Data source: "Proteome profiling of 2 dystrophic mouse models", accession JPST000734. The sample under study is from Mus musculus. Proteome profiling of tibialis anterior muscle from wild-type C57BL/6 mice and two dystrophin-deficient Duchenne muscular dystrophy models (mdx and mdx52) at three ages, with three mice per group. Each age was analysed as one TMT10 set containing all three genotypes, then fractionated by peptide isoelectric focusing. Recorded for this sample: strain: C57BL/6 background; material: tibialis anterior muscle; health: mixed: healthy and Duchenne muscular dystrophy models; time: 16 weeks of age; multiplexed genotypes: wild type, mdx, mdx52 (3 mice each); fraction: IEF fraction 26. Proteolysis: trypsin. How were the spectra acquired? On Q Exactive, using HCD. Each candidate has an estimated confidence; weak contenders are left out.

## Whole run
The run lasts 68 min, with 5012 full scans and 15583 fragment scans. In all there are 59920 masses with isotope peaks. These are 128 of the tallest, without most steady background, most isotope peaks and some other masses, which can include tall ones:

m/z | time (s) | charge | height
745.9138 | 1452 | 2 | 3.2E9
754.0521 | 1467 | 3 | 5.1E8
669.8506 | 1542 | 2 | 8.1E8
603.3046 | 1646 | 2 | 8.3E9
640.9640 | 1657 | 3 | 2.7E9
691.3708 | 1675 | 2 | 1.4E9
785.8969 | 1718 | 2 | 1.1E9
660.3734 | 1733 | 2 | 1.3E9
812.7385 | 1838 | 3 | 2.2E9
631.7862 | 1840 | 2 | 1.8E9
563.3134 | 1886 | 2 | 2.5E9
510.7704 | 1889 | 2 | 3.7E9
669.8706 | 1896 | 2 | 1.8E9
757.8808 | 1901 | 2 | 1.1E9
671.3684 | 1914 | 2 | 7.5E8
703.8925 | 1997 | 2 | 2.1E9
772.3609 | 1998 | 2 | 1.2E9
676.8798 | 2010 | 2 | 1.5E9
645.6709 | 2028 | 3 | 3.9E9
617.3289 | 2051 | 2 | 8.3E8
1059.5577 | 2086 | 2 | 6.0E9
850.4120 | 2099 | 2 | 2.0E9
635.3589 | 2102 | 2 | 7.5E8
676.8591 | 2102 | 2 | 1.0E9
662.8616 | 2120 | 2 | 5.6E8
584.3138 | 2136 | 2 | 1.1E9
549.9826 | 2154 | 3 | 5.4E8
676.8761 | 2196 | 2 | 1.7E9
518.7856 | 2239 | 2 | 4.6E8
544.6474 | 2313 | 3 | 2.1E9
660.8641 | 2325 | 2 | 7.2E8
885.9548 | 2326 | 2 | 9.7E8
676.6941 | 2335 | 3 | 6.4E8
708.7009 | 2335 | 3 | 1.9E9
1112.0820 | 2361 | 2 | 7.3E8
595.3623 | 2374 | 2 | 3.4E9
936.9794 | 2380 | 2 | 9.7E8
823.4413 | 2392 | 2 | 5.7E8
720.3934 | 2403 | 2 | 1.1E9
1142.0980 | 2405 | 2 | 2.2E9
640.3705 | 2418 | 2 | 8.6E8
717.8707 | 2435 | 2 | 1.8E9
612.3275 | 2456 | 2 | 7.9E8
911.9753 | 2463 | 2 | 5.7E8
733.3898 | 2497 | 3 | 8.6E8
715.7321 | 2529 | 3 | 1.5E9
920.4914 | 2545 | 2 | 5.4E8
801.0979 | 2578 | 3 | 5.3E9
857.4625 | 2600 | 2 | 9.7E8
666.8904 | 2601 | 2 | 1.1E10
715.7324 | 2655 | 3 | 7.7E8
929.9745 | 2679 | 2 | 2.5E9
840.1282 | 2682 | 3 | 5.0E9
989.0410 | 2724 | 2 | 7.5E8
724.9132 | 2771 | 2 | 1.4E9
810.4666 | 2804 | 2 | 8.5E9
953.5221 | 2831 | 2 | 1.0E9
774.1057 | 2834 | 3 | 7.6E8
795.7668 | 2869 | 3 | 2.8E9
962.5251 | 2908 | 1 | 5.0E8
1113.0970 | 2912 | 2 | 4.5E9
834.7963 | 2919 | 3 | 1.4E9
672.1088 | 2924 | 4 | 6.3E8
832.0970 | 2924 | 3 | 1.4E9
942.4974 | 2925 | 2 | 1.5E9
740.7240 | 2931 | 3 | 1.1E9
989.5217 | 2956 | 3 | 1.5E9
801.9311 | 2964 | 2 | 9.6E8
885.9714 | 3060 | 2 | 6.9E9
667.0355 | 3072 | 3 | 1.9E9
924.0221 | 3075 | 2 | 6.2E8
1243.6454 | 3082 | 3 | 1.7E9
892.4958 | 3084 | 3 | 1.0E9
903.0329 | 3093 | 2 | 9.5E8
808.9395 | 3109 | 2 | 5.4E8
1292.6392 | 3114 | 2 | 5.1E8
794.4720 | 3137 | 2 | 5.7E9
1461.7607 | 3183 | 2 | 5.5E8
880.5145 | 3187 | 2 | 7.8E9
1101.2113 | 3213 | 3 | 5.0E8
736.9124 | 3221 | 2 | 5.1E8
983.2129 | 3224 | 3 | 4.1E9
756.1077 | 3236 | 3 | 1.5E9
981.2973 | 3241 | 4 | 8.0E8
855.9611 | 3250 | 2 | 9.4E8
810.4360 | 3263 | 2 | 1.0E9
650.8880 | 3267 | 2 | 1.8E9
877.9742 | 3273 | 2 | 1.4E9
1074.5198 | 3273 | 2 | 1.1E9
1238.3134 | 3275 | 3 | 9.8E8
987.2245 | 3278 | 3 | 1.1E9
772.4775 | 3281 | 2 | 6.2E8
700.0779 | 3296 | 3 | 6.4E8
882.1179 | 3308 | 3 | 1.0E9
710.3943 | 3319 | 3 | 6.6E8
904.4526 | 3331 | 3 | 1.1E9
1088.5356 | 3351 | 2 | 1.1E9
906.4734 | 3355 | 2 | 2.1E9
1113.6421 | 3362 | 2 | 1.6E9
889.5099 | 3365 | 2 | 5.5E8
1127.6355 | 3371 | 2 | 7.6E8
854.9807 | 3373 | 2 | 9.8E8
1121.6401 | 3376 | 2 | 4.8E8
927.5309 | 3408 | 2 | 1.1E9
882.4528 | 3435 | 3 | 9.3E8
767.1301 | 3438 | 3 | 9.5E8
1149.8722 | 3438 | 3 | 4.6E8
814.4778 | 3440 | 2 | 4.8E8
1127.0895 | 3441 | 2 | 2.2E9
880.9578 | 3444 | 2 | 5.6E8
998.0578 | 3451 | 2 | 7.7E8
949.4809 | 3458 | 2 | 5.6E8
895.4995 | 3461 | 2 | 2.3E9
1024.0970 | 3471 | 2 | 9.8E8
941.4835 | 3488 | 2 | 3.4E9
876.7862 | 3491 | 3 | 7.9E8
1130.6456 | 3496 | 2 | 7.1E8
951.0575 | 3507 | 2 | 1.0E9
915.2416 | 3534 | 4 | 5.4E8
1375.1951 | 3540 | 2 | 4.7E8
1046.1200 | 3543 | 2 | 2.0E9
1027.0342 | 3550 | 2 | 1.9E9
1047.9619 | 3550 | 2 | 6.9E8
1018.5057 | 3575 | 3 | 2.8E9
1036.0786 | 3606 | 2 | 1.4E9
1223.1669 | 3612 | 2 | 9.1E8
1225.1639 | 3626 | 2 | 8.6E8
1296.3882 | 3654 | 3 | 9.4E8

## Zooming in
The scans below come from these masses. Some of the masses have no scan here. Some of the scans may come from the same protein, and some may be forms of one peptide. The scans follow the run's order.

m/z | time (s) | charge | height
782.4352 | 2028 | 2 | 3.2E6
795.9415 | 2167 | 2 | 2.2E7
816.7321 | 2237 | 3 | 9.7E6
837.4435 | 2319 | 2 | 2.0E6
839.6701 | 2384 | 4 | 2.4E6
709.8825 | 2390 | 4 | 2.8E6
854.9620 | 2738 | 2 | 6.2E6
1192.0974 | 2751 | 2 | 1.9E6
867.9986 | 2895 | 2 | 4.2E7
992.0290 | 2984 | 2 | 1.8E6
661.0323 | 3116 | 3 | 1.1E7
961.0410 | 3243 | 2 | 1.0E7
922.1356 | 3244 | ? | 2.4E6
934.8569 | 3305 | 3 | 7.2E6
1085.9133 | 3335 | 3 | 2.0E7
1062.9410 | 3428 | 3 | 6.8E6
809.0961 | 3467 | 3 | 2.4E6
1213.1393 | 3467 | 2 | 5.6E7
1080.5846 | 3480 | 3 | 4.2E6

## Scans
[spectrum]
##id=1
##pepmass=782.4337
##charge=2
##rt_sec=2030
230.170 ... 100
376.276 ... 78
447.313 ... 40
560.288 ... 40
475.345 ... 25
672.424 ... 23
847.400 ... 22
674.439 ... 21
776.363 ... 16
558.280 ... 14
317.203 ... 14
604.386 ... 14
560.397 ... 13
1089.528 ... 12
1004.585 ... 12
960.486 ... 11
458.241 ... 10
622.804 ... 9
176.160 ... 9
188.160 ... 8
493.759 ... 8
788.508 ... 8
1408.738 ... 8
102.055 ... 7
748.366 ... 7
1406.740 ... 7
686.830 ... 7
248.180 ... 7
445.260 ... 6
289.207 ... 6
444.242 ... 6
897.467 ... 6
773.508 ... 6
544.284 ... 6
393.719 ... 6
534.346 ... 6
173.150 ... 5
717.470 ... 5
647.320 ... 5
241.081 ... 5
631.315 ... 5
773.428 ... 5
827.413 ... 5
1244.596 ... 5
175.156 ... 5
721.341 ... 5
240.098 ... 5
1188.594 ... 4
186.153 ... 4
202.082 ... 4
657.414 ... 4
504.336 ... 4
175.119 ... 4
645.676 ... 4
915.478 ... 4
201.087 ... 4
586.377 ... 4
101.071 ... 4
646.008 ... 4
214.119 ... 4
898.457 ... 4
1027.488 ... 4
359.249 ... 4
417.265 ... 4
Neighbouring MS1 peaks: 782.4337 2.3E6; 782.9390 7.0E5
Marked peaks: y1 +K[+229.1629] 376.28; y2 +V 475.35; y3 +E 604.39; y4 +I 717.47; y5 +A 788.51; y7 +SE 1004.59; b1 +[+229.1629]-S 317.20; b2 +Q 445.26; b3 +D 560.29; b4 +S 647.32; b5 +E 776.36; b6 +A 847.40; b7 +I 960.49; b8 +E 1089.53; b9 +V 1188.59; y1-NH3 359.25; y3-H2O 586.38; a1 289.21; a2 417.27; a5 748.37; precursor-H2O(2+) 773.43; EA internal 201.09; imm. Q 101.07; imm. E 102.06; tag ion 230.17
Hits:
* [+229.1629]-SQDSEAIEVK[+229.1629] | 0.99
From: Myomesin-1 (Myom1, Q62234)

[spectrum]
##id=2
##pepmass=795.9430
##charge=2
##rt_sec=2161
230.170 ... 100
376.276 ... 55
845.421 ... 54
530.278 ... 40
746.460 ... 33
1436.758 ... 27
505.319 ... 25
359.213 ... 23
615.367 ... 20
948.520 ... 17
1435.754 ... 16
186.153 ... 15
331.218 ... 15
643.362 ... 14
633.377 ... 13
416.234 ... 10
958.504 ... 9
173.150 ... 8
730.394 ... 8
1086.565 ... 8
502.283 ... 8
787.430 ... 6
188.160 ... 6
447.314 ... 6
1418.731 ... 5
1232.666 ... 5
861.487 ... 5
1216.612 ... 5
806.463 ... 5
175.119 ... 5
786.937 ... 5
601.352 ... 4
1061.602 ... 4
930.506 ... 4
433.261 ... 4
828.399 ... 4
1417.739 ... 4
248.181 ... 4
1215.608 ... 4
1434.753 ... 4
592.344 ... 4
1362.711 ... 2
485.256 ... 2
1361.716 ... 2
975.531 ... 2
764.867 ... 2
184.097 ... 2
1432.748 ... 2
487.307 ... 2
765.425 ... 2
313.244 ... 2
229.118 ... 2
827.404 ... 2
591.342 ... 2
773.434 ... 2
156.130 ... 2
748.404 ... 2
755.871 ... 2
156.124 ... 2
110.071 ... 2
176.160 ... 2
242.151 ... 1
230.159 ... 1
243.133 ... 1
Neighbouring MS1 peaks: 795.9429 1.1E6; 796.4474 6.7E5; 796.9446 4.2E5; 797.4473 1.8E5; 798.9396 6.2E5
Marked peaks: y1 +K[+229.1629] 376.28; y2 +E 505.32; y3 +Q 633.38; y4 +L 746.46; y5 +D 861.49; y6 +S 948.52; y7 +I 1061.60; y9 +GN 1232.67; b1 +[+229.1629]-E 359.21; b2 +G 416.23; b3 +N 530.28; b4 +I 643.36; b5 +S 730.39; b6 +D 845.42; b7 +L 958.50; b8 +Q 1086.57; b9 +E 1215.61; y2-H2O 487.31; y3-H2O 615.37; y6-H2O 930.51; b6-H2O 827.40; b6-NH3 828.40; a1 331.22; a3 502.28; precursor-H2O(2+) 786.94; precursor-NH3(2+) 787.43; DL internal 229.12; LQ internal 242.15; tag ion 230.17; b9 M+1 1216.61
Hits:
* [+229.1629]-EGNISDLQEK[+229.1629] | 0.99
From: Dystrophin (Dmd, P11531)

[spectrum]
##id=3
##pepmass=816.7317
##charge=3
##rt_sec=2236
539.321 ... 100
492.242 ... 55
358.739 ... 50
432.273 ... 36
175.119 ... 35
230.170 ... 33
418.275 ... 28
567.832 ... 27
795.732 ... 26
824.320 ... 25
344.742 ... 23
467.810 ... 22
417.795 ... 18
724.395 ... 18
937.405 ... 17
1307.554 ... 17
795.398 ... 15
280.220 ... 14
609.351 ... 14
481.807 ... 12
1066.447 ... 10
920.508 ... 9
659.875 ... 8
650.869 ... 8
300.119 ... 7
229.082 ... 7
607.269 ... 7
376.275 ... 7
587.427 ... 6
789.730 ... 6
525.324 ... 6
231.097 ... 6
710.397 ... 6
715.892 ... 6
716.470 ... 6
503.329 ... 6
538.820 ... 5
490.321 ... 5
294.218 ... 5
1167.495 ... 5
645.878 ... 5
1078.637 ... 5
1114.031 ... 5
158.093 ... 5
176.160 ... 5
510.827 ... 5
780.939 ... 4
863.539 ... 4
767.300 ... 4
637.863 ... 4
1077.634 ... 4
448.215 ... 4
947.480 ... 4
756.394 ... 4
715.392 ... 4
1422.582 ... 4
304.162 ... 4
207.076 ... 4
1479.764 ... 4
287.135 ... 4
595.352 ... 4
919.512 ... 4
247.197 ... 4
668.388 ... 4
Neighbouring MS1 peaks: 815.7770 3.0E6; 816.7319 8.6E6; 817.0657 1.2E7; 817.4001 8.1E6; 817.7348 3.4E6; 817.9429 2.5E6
Marked peaks: y1 +R 175.12; y2 +E 304.16; y4 +ST 492.24; y5 +D 607.27; y6 +C[+57.0215] 767.30; y7 +G 824.32; y8 +L 937.41; y9 +E 1066.45; y10 +T 1167.50; b1 +[+229.1629]-K[+229.1629] 587.43; b1(2+) 294.22; b2 +E 716.47; b2(2+) 358.74; b3 +F 863.54; b3(2+) 432.27; b4(2+) +V 481.81; b5 +D 1077.63; b5(2+) 539.32; b6(2+) +G 567.83; b9(2+) +M[+15.9949]TE 756.39; y1-NH3 158.09; y2-NH3 287.14; y12-CH4SO 1307.55; y13-CH4SO 1422.58; precursor-CH4SO(3+) 795.40; TE internal 231.10; tag ion 230.17; precursor-CH4SO(3+) M+1 795.73; b5 M+1 1078.64
Hits:
* [+229.1629]-K[+229.1629]EFVDGM[+15.9949]TELGC[+57.0215]DSTER | 0.99
From: DCN1-like protein 2 (Dcun1d2, Q8BZJ7)

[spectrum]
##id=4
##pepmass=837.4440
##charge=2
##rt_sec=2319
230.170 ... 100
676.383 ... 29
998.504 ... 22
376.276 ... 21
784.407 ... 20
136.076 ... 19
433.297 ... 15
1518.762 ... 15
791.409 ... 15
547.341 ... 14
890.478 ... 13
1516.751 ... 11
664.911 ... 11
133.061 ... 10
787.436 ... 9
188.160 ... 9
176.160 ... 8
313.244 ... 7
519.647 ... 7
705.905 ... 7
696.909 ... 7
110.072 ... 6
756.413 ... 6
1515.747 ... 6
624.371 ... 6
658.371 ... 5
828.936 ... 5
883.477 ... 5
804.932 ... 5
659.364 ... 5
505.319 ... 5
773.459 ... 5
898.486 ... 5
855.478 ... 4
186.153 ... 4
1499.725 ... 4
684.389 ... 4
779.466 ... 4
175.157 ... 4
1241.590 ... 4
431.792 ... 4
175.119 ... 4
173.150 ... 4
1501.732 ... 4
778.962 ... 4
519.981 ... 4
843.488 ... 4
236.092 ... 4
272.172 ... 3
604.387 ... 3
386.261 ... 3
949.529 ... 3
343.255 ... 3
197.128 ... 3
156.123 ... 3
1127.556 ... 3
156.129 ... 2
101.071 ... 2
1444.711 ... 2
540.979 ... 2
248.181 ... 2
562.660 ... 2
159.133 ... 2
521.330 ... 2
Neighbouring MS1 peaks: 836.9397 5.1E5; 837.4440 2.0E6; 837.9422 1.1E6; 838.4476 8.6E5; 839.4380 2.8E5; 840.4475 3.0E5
Marked peaks: y1 +K[+229.1629] 376.28; y2 +G 433.30; y3 +N 547.34; y4 +E 676.38; y5 +D 791.41; y6 +V 890.48; b3 +[+229.1629]-YYK[+100.0160] 784.41; b4 +V 883.48; b5 +D 998.50; b6 +E 1127.56; b7 +N 1241.59; y4-H2O 658.37; a3 756.41; a4 855.48; precursor-NH3(2+) 828.94; imm. Y 136.08; tag ion 230.17
Hits:
* [+229.1629]-YYK[+100.0160]VDENGK[+229.1629] | 0.90
From: Ubiquitin-ribosomal protein eS31 fusion protein (Rps27a, P62983)

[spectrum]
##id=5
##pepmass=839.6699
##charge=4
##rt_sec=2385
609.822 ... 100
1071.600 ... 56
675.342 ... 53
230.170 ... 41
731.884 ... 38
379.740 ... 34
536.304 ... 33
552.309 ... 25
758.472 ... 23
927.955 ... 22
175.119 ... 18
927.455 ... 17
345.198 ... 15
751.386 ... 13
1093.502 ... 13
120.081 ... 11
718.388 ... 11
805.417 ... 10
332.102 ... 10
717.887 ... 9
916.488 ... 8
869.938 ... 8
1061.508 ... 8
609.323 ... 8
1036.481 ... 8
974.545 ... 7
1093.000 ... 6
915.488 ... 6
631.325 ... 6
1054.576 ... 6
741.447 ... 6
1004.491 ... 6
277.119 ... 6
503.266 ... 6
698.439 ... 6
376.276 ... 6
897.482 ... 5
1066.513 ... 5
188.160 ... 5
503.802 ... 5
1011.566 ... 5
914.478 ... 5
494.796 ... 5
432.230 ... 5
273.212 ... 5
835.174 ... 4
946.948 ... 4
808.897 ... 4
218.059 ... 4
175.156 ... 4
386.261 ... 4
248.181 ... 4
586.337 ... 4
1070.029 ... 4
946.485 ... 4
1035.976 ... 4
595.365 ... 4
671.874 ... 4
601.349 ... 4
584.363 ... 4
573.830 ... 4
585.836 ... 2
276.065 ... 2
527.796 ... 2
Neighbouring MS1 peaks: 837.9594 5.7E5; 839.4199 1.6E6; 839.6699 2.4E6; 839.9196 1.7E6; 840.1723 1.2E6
Marked peaks: y1 +R 175.12; y4 +PK[+229.1629]E 758.47; y4(2+) 379.74; y6 +SE 974.55; y7 +P 1071.60; y7(2+) 536.30; y8(2+) +V 585.84; y11(2+) +C[+57.0215]GN 751.39; y12(2+) +D 808.90; y14(2+) +FE 946.95; b1 +[+229.1629]-D 345.20; b2 +S 432.23; b3 +A 503.27; b4 +Q 631.33; b5(2+) +K[+229.1629] 494.80; b6(2+) +D 552.31; b7(2+) +D 609.82; b8(2+) +M 675.34; b9(2+) +I 731.88; b10(2+) +F 805.42; b11(2+) +E 869.94; b12(2+) +D 927.46; b14(2+) +C[+57.0215]G 1035.98; b15(2+) +N 1093.00; y4-NH3 741.45; y7-NH3 1054.58; C[+57.0215]G internal 218.06; DC[+57.0215] internal 276.07; FE internal 277.12; C[+57.0215]GN internal 332.10; EPK[+229.1629] internal 584.36; QK[+229.1629]D internal 601.35; PSEPK[+229.1629]E internal 897.48; imm. F 120.08; tag ion 230.17; y8(2+) M+1 586.34; b12(2+) M+1 927.96; b14(2+) M+1 1036.48; b15(2+) M+1 1093.50
Hits:
* [+229.1629]-DSAQK[+229.1629]DDMIFEDC[+57.0215]GNVPSEPK[+229.1629]ER with an M+1 precursor | 0.99
From: Sodium/potassium-transporting ATPase subunit beta-1 (Atp1b1, P14094)

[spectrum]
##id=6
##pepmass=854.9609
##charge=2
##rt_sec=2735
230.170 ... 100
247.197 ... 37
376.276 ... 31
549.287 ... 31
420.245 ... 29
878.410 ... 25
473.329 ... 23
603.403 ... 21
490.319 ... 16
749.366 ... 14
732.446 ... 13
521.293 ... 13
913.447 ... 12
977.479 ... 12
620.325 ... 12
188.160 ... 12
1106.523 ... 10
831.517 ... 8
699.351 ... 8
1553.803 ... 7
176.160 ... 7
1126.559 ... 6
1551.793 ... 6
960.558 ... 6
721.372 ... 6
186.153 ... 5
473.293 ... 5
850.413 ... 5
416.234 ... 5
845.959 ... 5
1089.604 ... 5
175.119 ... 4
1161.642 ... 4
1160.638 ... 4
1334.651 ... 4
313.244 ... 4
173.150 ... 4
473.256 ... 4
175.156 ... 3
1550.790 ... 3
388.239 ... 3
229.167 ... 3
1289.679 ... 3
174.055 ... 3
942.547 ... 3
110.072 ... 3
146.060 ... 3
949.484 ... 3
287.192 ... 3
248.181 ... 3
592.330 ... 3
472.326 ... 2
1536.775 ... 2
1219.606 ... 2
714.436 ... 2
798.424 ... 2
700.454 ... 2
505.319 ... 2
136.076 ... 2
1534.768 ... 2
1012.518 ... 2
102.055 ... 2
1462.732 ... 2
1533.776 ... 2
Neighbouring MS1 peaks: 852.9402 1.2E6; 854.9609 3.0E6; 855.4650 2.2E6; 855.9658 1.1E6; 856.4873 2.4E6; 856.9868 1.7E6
Marked peaks: y1 +K[+229.1629] 376.28; y2 +N 490.32; y3 +L 603.40; y4 +E 732.45; y5 +V 831.52; y6 +E 960.56; y7 +E 1089.60; y8 +A 1160.64; y9 +E 1289.68; b1 +[+229.1629]-W[+3.9949] 420.25; b2 +E 549.29; b3 +A 620.33; b4 +E 749.37; b5 +E 878.41; b6 +V 977.48; b7 +E 1106.52; b8 +L 1219.61; y2-NH3 473.29; y4-H2O 714.44; y6-H2O 942.55; a2 521.29; a3 592.33; a4 721.37; a5 850.41; a6 949.48; precursor-H2O(2+) 845.96; imm. E 102.06; tag ion 230.17; y8 M+1 1161.64
Hits:
* [+229.1629]-W[+3.9949]EAEEVELNK[+229.1629] | 0.90
From: Cysteine--tRNA ligase, cytoplasmic (Cars1, Q9ER72)

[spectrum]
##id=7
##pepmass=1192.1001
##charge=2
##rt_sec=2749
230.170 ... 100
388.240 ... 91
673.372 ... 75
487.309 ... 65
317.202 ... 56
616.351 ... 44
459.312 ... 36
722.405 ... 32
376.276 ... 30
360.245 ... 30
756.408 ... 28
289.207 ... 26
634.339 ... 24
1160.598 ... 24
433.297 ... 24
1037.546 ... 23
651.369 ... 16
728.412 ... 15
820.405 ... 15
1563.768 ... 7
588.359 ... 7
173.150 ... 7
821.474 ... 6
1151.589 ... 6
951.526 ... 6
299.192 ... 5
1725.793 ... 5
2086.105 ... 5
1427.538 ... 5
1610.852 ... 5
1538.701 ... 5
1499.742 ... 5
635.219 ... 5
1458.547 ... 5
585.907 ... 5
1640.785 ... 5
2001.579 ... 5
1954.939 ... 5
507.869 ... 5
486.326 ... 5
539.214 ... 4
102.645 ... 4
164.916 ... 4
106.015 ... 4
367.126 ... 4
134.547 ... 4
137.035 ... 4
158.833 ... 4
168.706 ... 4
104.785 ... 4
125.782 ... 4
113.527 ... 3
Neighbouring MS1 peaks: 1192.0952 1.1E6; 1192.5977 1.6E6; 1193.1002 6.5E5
Marked peaks: y1 +K[+229.1629] 376.28; y2 +G 433.30; y3 +W[+31.9898] 651.37; y4 +A 722.41; y5 +V 821.47; y7 +SE 1037.55; b1 +[+229.1629]-S 317.20; b2 +A 388.24; b3 +V 487.31; b4 +E 616.35; b5 +G 673.37; b6 +M[+15.9949] 820.41; y3-NH3 634.34; b6-CH4SO 756.41; a1 289.21; a2 360.25; a3 459.31; a4 588.36; tag ion 230.17
Hits:
* [+229.1629]-SAVEGM[+15.9949]PSNLDSEVAW[+31.9898]GK[+229.1629] | 0.90
From: Dystrophin (Dmd, P11531)

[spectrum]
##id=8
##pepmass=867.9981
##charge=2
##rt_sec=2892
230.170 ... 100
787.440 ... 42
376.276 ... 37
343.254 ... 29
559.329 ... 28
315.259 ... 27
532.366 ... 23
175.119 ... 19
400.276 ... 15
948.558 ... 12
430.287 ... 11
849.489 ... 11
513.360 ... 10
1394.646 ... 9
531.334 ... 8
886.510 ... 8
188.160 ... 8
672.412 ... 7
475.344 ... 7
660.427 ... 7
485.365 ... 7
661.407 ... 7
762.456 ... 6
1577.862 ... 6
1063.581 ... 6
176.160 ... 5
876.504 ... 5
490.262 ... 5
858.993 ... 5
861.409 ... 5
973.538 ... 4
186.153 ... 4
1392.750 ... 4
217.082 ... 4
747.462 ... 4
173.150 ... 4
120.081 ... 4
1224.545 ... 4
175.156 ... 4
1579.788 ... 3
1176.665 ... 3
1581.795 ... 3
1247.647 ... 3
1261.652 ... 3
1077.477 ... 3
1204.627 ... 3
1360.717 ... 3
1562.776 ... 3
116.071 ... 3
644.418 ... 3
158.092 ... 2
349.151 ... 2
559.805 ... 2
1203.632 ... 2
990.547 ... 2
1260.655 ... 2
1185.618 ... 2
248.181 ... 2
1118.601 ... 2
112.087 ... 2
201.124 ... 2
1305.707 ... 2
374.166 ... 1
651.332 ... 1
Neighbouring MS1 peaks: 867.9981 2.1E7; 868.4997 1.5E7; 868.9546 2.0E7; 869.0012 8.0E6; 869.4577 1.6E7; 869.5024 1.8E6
Marked peaks: y1 +K[+229.1629] 376.28; y2 +V 475.34; y3 +G 532.37; y4 +E 661.41; y5 +T 762.46; y6 +S 849.49; y7 +V 948.56; y8 +D 1063.58; y9 +I 1176.67; y10 +E 1305.71; y11 +S 1392.75; b1 +[+229.1629]-L 343.25; b2 +S 430.29; b3 +E 559.33; b4 +I 672.41; b5 +D 787.44; b6 +V 886.51; b7 +S 973.54; b9 +TE 1203.63; b10 +G 1260.66; b9-H2O 1185.62; a1 315.26; a3 531.33; a4 644.42; precursor-H2O(2+) 858.99; SE internal 217.08; tag ion 230.17; b9 M+1 1204.63; b10 M+1 1261.65
Hits:
* [+229.1629]-LSEIDVSTEGVK[+229.1629] | 0.99
From: EF-hand domain-containing protein D2 (Efhd2, Q9D8Y0)

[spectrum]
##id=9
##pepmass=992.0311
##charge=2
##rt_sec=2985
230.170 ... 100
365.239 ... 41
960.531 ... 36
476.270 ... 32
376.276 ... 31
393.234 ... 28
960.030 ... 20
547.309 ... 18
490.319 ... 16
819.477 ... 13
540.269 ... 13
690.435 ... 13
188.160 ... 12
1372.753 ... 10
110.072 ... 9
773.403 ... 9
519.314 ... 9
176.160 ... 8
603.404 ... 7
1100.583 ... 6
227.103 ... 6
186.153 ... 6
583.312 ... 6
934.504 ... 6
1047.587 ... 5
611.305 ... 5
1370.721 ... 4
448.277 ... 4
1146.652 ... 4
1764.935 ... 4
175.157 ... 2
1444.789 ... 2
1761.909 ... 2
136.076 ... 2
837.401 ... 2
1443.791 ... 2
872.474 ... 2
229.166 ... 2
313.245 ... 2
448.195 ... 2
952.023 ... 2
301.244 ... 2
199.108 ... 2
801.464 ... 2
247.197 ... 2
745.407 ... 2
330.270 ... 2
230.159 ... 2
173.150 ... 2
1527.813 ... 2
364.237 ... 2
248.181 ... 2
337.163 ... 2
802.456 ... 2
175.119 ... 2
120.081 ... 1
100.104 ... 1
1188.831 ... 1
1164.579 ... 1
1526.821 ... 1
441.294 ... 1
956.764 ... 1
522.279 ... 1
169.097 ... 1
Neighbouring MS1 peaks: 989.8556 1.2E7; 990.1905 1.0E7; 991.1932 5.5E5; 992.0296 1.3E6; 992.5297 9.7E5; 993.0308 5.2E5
Marked peaks: y1 +K[+229.1629] 376.28; y2 +N 490.32; y3 +L 603.40; y4 +S 690.44; y5 +E 819.48; y6 +D 934.50; y7 +L 1047.59; y8 +V 1146.65; y10 +PE 1372.75; y11 +A 1443.79; b1 +[+229.1629]-Y 393.23; b2 +M[+15.9949] 540.27; b3 +A 611.31; b5 +PE 837.40; b8 +VLD 1164.58; y5-H2O 801.46; y5-NH3 802.46; y12-CH4SO 1526.82; b2-CH4SO 476.27; b3-CH4SO 547.31; b5-CH4SO 773.40; b6-CH4SO 872.47; b8-CH4SO 1100.58; a1 365.24; a3 583.31; precursor-CH4SO(2+) 960.03; imm. Y 136.08; tag ion 230.17; precursor-CH4SO(2+) M+1 960.53; y11 M+1 1444.79; y12-CH4SO M+1 1527.81
Hits:
* [+229.1629]-YM[+15.9949]APEVLDESLNK[+229.1629] | 0.99
From: Bone morphogenetic protein receptor type-1A (Bmpr1a, P36895)

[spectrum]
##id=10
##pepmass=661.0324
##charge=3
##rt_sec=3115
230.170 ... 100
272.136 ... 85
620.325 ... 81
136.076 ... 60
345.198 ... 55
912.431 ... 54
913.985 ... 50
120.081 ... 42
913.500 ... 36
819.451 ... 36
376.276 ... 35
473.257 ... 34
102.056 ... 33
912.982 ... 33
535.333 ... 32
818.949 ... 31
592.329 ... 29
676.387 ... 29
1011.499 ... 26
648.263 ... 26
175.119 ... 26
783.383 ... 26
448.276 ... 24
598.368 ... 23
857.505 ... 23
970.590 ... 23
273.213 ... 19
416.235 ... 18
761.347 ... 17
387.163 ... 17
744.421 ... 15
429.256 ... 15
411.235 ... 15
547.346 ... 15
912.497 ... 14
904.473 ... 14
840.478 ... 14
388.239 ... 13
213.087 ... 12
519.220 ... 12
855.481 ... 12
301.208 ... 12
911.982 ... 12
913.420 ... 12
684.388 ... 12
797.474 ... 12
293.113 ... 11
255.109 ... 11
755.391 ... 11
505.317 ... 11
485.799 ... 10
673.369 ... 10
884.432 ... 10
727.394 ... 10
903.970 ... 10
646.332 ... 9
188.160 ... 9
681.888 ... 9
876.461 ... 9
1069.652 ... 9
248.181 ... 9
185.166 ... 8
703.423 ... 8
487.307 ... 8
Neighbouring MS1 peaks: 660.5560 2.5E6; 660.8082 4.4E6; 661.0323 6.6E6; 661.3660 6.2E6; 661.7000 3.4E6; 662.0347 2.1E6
Marked peaks: y1 +R 175.12; y2 +D[-18.0106] 272.14; y3 +D 387.16; y4 +K[+229.1629] 744.42; y5 +L 857.51; y5(2+) 429.26; y6 +I 970.59; y6(2+) 485.80; y7 +V 1069.65; y7(2+) 535.33; y12(2+) 818.95; b1 +[+229.1629]-D 345.20; b2 +A 416.24; b3 +G 473.26; b4 +F 620.33; b5 +Y 783.38; b6 +E 912.43; b7 +V 1011.50; b11(2+) 855.48; y2-NH3 255.11; y4-NH3 727.39; y5-NH3 840.48; a2 388.24; a4 592.33; a5 755.39; a6 884.43; YE internal 293.11; imm. E 102.06; imm. F 120.08; imm. Y 136.08; tag ion 230.17; y12(2+) M+1 819.45
Hits:
* [+229.1629]-DAGFYEVILK[+229.1629]DD[-18.0106]R | 0.90
From: Myomesin-1 (Myom1, Q62234)

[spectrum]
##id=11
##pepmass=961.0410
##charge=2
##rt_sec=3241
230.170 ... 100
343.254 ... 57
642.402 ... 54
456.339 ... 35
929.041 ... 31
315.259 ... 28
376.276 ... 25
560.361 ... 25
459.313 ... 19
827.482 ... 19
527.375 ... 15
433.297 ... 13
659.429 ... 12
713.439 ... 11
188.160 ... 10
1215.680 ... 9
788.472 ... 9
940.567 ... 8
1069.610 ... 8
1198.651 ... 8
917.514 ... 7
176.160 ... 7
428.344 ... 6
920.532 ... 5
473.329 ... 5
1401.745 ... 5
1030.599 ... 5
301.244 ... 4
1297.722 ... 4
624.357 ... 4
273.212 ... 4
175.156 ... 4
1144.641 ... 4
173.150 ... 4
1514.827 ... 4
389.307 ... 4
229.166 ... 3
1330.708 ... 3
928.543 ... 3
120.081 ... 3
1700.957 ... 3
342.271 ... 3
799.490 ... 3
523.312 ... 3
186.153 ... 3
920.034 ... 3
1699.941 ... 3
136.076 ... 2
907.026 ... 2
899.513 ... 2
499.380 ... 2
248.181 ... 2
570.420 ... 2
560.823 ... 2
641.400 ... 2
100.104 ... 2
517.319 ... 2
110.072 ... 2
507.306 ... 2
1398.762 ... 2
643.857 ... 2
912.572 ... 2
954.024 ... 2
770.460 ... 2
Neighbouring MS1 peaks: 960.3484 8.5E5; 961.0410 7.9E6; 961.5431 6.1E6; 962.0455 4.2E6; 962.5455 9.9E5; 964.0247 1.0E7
Marked peaks: y1 +K[+229.1629] 376.28; y2 +M[+15.9949] 523.31; y3 +T 624.36; b1 +[+229.1629]-L 343.25; b2 +L 456.34; b3 +A 527.38; b4 +D 642.40; b5 +A 713.44; b6 +N 827.48; b7 +L 940.57; b8 +E 1069.61; b9 +E 1198.65; b10 +V 1297.72; b11 +T 1398.76; y2-CH4SO 459.31; y3-CH4SO 560.36; y4-CH4SO 659.43; y5-CH4SO 788.47; y6-CH4SO 917.51; y7-CH4SO 1030.60; y8-CH4SO 1144.64; y9-CH4SO 1215.68; y10-CH4SO 1330.71; y11-CH4SO 1401.75; y12-CH4SO 1514.83; a1 315.26; a2 428.34; a3 499.38; a6 799.49; a7 912.57; precursor-CH4SO(2+) 929.04; tag ion 230.17
Hits:
* [+229.1629]-LLADANLEEVTM[+15.9949]K[+229.1629] | 0.99
From: Protein DEK (Dek, Q7TNV0)

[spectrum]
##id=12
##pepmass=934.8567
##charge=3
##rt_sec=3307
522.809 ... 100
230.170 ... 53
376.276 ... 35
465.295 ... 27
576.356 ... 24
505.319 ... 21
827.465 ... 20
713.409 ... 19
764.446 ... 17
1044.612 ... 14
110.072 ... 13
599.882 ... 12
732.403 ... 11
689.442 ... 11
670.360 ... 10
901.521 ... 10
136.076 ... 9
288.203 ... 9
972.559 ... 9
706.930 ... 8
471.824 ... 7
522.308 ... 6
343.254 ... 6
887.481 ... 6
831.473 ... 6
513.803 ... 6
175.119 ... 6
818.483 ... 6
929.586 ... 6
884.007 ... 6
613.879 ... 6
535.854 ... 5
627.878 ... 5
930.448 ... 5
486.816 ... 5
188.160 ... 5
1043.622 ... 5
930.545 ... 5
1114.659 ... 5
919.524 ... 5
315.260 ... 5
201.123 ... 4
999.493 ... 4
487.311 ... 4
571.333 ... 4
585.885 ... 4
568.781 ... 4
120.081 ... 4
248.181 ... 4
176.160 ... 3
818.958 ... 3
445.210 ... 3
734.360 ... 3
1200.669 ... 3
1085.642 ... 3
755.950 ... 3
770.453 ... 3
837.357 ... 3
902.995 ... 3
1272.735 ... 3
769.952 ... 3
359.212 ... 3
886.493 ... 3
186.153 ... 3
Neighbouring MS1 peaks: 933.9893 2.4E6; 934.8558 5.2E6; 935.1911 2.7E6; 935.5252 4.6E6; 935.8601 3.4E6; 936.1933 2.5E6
Marked peaks: y1 +K[+229.1629] 376.28; y2 +E 505.32; y3 +A 576.36; y4 +I 689.44; y5 +E 818.48; b1 +[+229.1629]-L 343.25; b4 +NK[+229.1629]D 929.59; b4(2+) 465.30; b5 +D 1044.61; b5(2+) 522.81; b6(2+) +P 571.33; b7(2+) +I 627.88; b9(2+) +GN 713.41; b10(2+) +I 769.95; b11(2+) +N[+0.9840] 827.47; b12(2+) +L 884.01; b13(2+) +A 919.52; y2-H2O 487.31; y6-CH4SO 901.52; y7-CH4SO 972.56; y8-CH4SO 1085.64; y9-CH4SO 1200.67; b5-H2O(2+) 513.80; b11-NH3(2+) 818.96; a1 315.26; tag ion 230.17; b10(2+) M+1 770.45
Hits:
* [+229.1629]-LNK[+229.1629]DDPIGNIN[+0.9840]LAM[+15.9949]EIAEK[+229.1629] | 0.98
From: Alpha-actinin-2 (Actn2, Q9JI91)

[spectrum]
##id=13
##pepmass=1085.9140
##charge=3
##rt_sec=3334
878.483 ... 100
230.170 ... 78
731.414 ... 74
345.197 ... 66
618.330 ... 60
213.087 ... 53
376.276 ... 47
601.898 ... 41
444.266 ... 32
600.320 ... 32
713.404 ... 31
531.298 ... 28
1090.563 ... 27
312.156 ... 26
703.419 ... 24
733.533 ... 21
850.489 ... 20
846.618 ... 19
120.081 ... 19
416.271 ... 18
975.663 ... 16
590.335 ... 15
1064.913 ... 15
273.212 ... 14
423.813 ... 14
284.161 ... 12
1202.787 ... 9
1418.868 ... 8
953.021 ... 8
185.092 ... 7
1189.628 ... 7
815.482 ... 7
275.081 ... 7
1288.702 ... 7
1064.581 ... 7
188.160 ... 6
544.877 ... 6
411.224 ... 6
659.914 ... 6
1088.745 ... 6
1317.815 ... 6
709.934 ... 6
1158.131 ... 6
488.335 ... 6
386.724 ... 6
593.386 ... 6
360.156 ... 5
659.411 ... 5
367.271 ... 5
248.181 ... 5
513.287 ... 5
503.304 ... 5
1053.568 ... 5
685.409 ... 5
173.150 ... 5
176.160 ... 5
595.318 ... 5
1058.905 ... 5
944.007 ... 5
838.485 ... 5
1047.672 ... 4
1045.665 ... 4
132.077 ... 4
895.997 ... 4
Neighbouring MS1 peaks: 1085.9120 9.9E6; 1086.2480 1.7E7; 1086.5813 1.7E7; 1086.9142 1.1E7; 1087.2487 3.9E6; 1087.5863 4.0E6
Marked peaks: y1 +K[+229.1629] 376.28; y2 +K[+229.1629] 733.53; y2(2+) 367.27; y3 +L 846.62; y3(2+) 423.81; y4 +E 975.66; y4(2+) 488.34; y5 +L 1088.75; y5(2+) 544.88; y6 +N 1202.79; y6(2+) 601.90; y7 +D 1317.82; y7(2+) 659.41; y8 +T 1418.87; y8(2+) 709.93; b1 +[+229.1629]-D 345.20; b2 +V 444.27; b3 +S 531.30; b4 +S 618.33; b5 +L 731.41; b6 +F 878.48; b8 +PD 1090.56; b9 +V 1189.63; b10 +V 1288.70; y6-NH3(2+) 593.39; y10-H2O(2+) 838.49; b3-H2O 513.29; b4-H2O 600.32; b5-H2O 713.40; a2 416.27; a3 503.30; a4 590.34; a5 703.42; a6 850.49; precursor-CH4SO(3+) 1064.58; PD-CO internal 185.09; PD internal 213.09; NC[+57.0215] internal 275.08; PDV internal 312.16; FPD internal 360.16; PDVV internal 411.22; imm. F 120.08; tag ion 230.17; y7(2+) M+1 659.91; precursor-CH4SO(3+) M+1 1064.91
Hits:
* [+229.1629]-DVSSLFPDVVNC[+57.0215]M[+15.9949]QTDNLELK[+229.1629]K[+229.1629] | 0.99
From: AP-2 complex subunit beta (Ap2b1, Q9DBG3)

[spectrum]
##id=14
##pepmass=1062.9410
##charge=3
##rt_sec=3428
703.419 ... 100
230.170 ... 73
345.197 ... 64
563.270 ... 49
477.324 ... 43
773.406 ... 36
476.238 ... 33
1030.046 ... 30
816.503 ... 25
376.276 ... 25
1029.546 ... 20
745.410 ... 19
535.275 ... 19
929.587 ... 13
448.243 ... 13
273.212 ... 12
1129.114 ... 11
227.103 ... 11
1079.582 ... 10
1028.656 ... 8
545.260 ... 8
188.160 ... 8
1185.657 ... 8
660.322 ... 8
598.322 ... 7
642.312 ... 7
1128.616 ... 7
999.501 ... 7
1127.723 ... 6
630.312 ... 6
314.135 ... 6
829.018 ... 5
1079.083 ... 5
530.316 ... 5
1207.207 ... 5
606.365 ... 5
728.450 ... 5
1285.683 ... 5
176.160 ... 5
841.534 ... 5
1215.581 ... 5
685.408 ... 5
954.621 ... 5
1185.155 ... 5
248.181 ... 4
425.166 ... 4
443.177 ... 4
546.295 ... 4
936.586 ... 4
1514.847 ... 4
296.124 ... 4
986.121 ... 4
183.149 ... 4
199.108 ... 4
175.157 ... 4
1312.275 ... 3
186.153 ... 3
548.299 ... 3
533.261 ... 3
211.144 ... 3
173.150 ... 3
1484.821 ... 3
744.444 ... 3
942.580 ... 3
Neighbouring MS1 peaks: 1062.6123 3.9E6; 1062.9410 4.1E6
Marked peaks: y1 +K[+229.1629] 376.28; y2 +T 477.32; y3 +E 606.37; y4 +P 703.42; y5 +L 816.50; y6 +I 929.59; y7 +V 1028.66; y8 +V 1127.72; y11(2+) +GK[+229.1629]D 829.02; b1 +[+229.1629]-D 345.20; b2 +M 476.24; b3 +S 563.27; b4 +P 660.32; b5 +L 773.41; b7 +PE 999.50; b9 +SE 1215.58; b15(2+) 1029.55; b16(2+) +V 1079.08; b17(2+) +V 1128.62; b18(2+) +I 1185.16; y4-H2O 685.41; b3-H2O 545.26; b4-H2O 642.31; a2 448.24; a3 535.28; a5 745.41; PL-CO internal 183.15; PE-CO internal 199.11; PL internal 211.14; PE internal 227.10; PES-H2O internal 296.12; PES internal 314.14; PESE internal 443.18; GK[+229.1629]D internal 530.32; tag ion 230.17; b15(2+) M+1 1030.05; b16(2+) M+1 1079.58; b17(2+) M+1 1129.11; b18(2+) M+1 1185.66
Hits:
* [+229.1629]-DMSPLPESEVTLGK[+229.1629]DVVILPETK[+229.1629] with an M+2 precursor | 0.99
From: Microtubule-associated protein 4 (Map4, P27546)

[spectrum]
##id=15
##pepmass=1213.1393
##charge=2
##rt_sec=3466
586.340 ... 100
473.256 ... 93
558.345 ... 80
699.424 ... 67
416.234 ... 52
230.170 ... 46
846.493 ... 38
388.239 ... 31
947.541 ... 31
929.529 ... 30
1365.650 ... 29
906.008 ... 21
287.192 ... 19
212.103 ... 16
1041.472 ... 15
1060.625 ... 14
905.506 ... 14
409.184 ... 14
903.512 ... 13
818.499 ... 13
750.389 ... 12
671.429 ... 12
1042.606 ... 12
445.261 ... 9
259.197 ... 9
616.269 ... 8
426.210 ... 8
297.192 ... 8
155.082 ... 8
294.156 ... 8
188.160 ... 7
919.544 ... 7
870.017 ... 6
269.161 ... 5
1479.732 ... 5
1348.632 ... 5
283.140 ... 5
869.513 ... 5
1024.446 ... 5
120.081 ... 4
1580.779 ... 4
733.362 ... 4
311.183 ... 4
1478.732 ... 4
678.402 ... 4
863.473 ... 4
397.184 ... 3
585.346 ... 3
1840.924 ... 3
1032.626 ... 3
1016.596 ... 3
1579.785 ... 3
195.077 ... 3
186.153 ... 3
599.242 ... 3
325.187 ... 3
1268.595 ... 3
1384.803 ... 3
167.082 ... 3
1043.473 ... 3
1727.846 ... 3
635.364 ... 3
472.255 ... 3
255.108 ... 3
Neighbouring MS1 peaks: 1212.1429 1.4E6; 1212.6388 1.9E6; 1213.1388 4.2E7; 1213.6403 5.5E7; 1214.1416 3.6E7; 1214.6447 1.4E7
Marked peaks: y6 616.27; y10 1041.47; y13 +GGI 1268.60; y14 +P 1365.65; y15 +L 1478.73; y16 +T 1579.79; b1 +[+229.1629]-G 287.19; b2 +E 416.23; b3 +G 473.26; b4 +I 586.34; b5 +L 699.42; b6 +F 846.49; b7 +T 947.54; b8 +L 1060.63; b12 1384.80; b16(2+) 905.51; y6-NH3 599.24; y10-NH3 1024.45; y14-NH3 1348.63; b7-H2O 929.53; b8-H2O 1042.61; a1 259.20; a2 388.24; a3 445.26; a4 558.35; a5 671.43; a6 818.50; a7 919.54; a8 1032.63; PG internal 155.08; PN internal 212.10; PNA internal 283.14; PGR internal 311.18; LPGG internal 325.19; PNAN internal 397.18; PGRD internal 426.21; imm. F 120.08; tag ion 230.17; b16(2+) M+1 906.01; y15 M+1 1479.73; y16 M+1 1580.78
Hits:
* [+229.1629]-GEGILFTLPGGIPGRDPNANNS | 0.99
From: non-specific serine/threonine protein kinase (Obscn, E9QQ96)

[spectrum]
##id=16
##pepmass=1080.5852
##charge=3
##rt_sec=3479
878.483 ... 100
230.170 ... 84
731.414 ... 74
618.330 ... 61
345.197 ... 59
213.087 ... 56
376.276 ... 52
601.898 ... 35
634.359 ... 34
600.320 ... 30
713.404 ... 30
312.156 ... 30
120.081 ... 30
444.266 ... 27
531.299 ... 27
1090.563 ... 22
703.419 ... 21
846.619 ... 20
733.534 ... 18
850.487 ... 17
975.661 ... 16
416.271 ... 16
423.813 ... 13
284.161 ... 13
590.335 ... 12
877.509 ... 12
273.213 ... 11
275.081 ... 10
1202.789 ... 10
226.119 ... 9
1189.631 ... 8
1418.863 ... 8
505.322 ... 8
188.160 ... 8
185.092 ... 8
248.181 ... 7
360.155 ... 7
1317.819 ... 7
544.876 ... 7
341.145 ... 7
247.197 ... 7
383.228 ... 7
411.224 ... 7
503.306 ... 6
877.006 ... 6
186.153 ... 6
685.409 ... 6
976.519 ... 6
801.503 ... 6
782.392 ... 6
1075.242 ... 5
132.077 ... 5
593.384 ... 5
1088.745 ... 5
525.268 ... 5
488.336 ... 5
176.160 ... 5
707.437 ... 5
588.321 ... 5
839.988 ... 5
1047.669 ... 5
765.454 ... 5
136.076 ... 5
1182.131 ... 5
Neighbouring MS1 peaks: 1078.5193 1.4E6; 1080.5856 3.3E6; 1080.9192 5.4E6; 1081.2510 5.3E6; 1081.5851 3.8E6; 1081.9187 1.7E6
Relative to scan 13, the neutral mass is about 15.99 Da lighter. Shared peaks include that scan's y4, y4(2+), y5, y5(2+), y6, y6(2+), y7 and y8.
Marked peaks: y1 +K[+229.1629] 376.28; y2 +K[+229.1629] 733.53; y3 +L 846.62; y3(2+) 423.81; y4 +E 975.66; y4(2+) 488.34; y5 +L 1088.75; y5(2+) 544.88; y6 +N 1202.79; y6(2+) 601.90; y7 +D 1317.82; y8 +T 1418.86; y12(2+) 976.52; b1 +[+229.1629]-D 345.20; b2 +V 444.27; b3 +S 531.30; b4 +S 618.33; b5 +L 731.41; b6 +F 878.48; b8 +PD 1090.56; b9 +V 1189.63; y6-NH3(2+) 593.38; y9-NH3(2+) 765.45; b4-H2O 600.32; b5-H2O 713.40; a2 416.27; a3 503.31; a4 590.34; a5 703.42; a6 850.49; PD-CO internal 185.09; PD internal 213.09; NC[+57.0215] internal 275.08; PDV internal 312.16; FPD internal 360.16; PDVV internal 411.22; PDVVN internal 525.27; imm. F 120.08; tag ion 230.17
Hits:
* [+229.1629]-DVSSLFPDVVNC[+57.0215]MQTDNLELK[+229.1629]K[+229.1629] | 0.99
From: AP-2 complex subunit beta (Ap2b1, Q9DBG3)

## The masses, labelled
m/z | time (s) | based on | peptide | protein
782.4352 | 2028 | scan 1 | [+229.1629]-SQDSEAIEVK[+229.1629] | Myom1
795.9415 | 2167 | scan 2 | [+229.1629]-EGNISDLQEK[+229.1629] | Dmd
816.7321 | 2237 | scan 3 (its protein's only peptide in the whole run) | [+229.1629]-K[+229.1629]EFVDGM[+15.9949]TELGC[+57.0215]DSTER | Dcun1d2 (rests on one peptide)
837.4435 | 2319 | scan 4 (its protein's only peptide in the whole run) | [+229.1629]-YYK[+100.0160]VDENGK[+229.1629] | Rps27a (rests on one peptide)
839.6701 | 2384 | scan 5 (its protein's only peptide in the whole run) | [+229.1629]-DSAQK[+229.1629]DDMIFEDC[+57.0215]GNVPSEPK[+229.1629]ER with an M+1 precursor | Atp1b1 (rests on one peptide)
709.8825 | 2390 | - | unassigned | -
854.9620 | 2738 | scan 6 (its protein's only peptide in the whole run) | [+229.1629]-W[+3.9949]EAEEVELNK[+229.1629] | Cars1 (rests on one peptide)
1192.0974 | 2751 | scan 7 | [+229.1629]-SAVEGM[+15.9949]PSNLDSEVAW[+31.9898]GK[+229.1629] | Dmd
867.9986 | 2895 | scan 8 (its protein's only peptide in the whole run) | [+229.1629]-LSEIDVSTEGVK[+229.1629] | Efhd2 (rests on one peptide)
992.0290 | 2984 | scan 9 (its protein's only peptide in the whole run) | [+229.1629]-YM[+15.9949]APEVLDESLNK[+229.1629] | Bmpr1a (rests on one peptide)
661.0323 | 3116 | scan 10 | [+229.1629]-DAGFYEVILK[+229.1629]DD[-18.0106]R | Myom1
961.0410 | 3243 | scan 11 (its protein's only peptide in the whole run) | [+229.1629]-LLADANLEEVTM[+15.9949]K[+229.1629] | Dek (rests on one peptide)
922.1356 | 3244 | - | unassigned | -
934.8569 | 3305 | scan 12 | [+229.1629]-LNK[+229.1629]DDPIGNIN[+0.9840]LAM[+15.9949]EIAEK[+229.1629] | Actn2
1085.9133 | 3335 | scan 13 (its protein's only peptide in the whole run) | [+229.1629]-DVSSLFPDVVNC[+57.0215]M[+15.9949]QTDNLELK[+229.1629]K[+229.1629] | Ap2b1 (rests on one peptide)
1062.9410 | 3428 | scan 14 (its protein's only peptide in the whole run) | [+229.1629]-DMSPLPESEVTLGK[+229.1629]DVVILPETK[+229.1629] with an M+2 precursor | Map4 (rests on one peptide)
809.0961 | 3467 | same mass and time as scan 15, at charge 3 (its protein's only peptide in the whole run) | [+229.1629]-GEGILFTLPGGIPGRDPNANNS | Obscn (rests on one peptide)
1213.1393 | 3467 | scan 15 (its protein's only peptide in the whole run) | [+229.1629]-GEGILFTLPGGIPGRDPNANNS | Obscn (rests on one peptide)
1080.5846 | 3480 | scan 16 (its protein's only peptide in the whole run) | [+229.1629]-DVSSLFPDVVNC[+57.0215]MQTDNLELK[+229.1629]K[+229.1629] | Ap2b1 (rests on one peptide)

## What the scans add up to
- Scans 1 and 10: 2 peptides of Myomesin-1 (Myom1, Q62234). These scans cover residues 803-812 and 1404-1416 of its 1667 residues.
- Scans 2 and 7: 2 peptides of Dystrophin (Dmd, P11531). These scans cover residues 755-764 and 1600-1617 of its 3678 residues.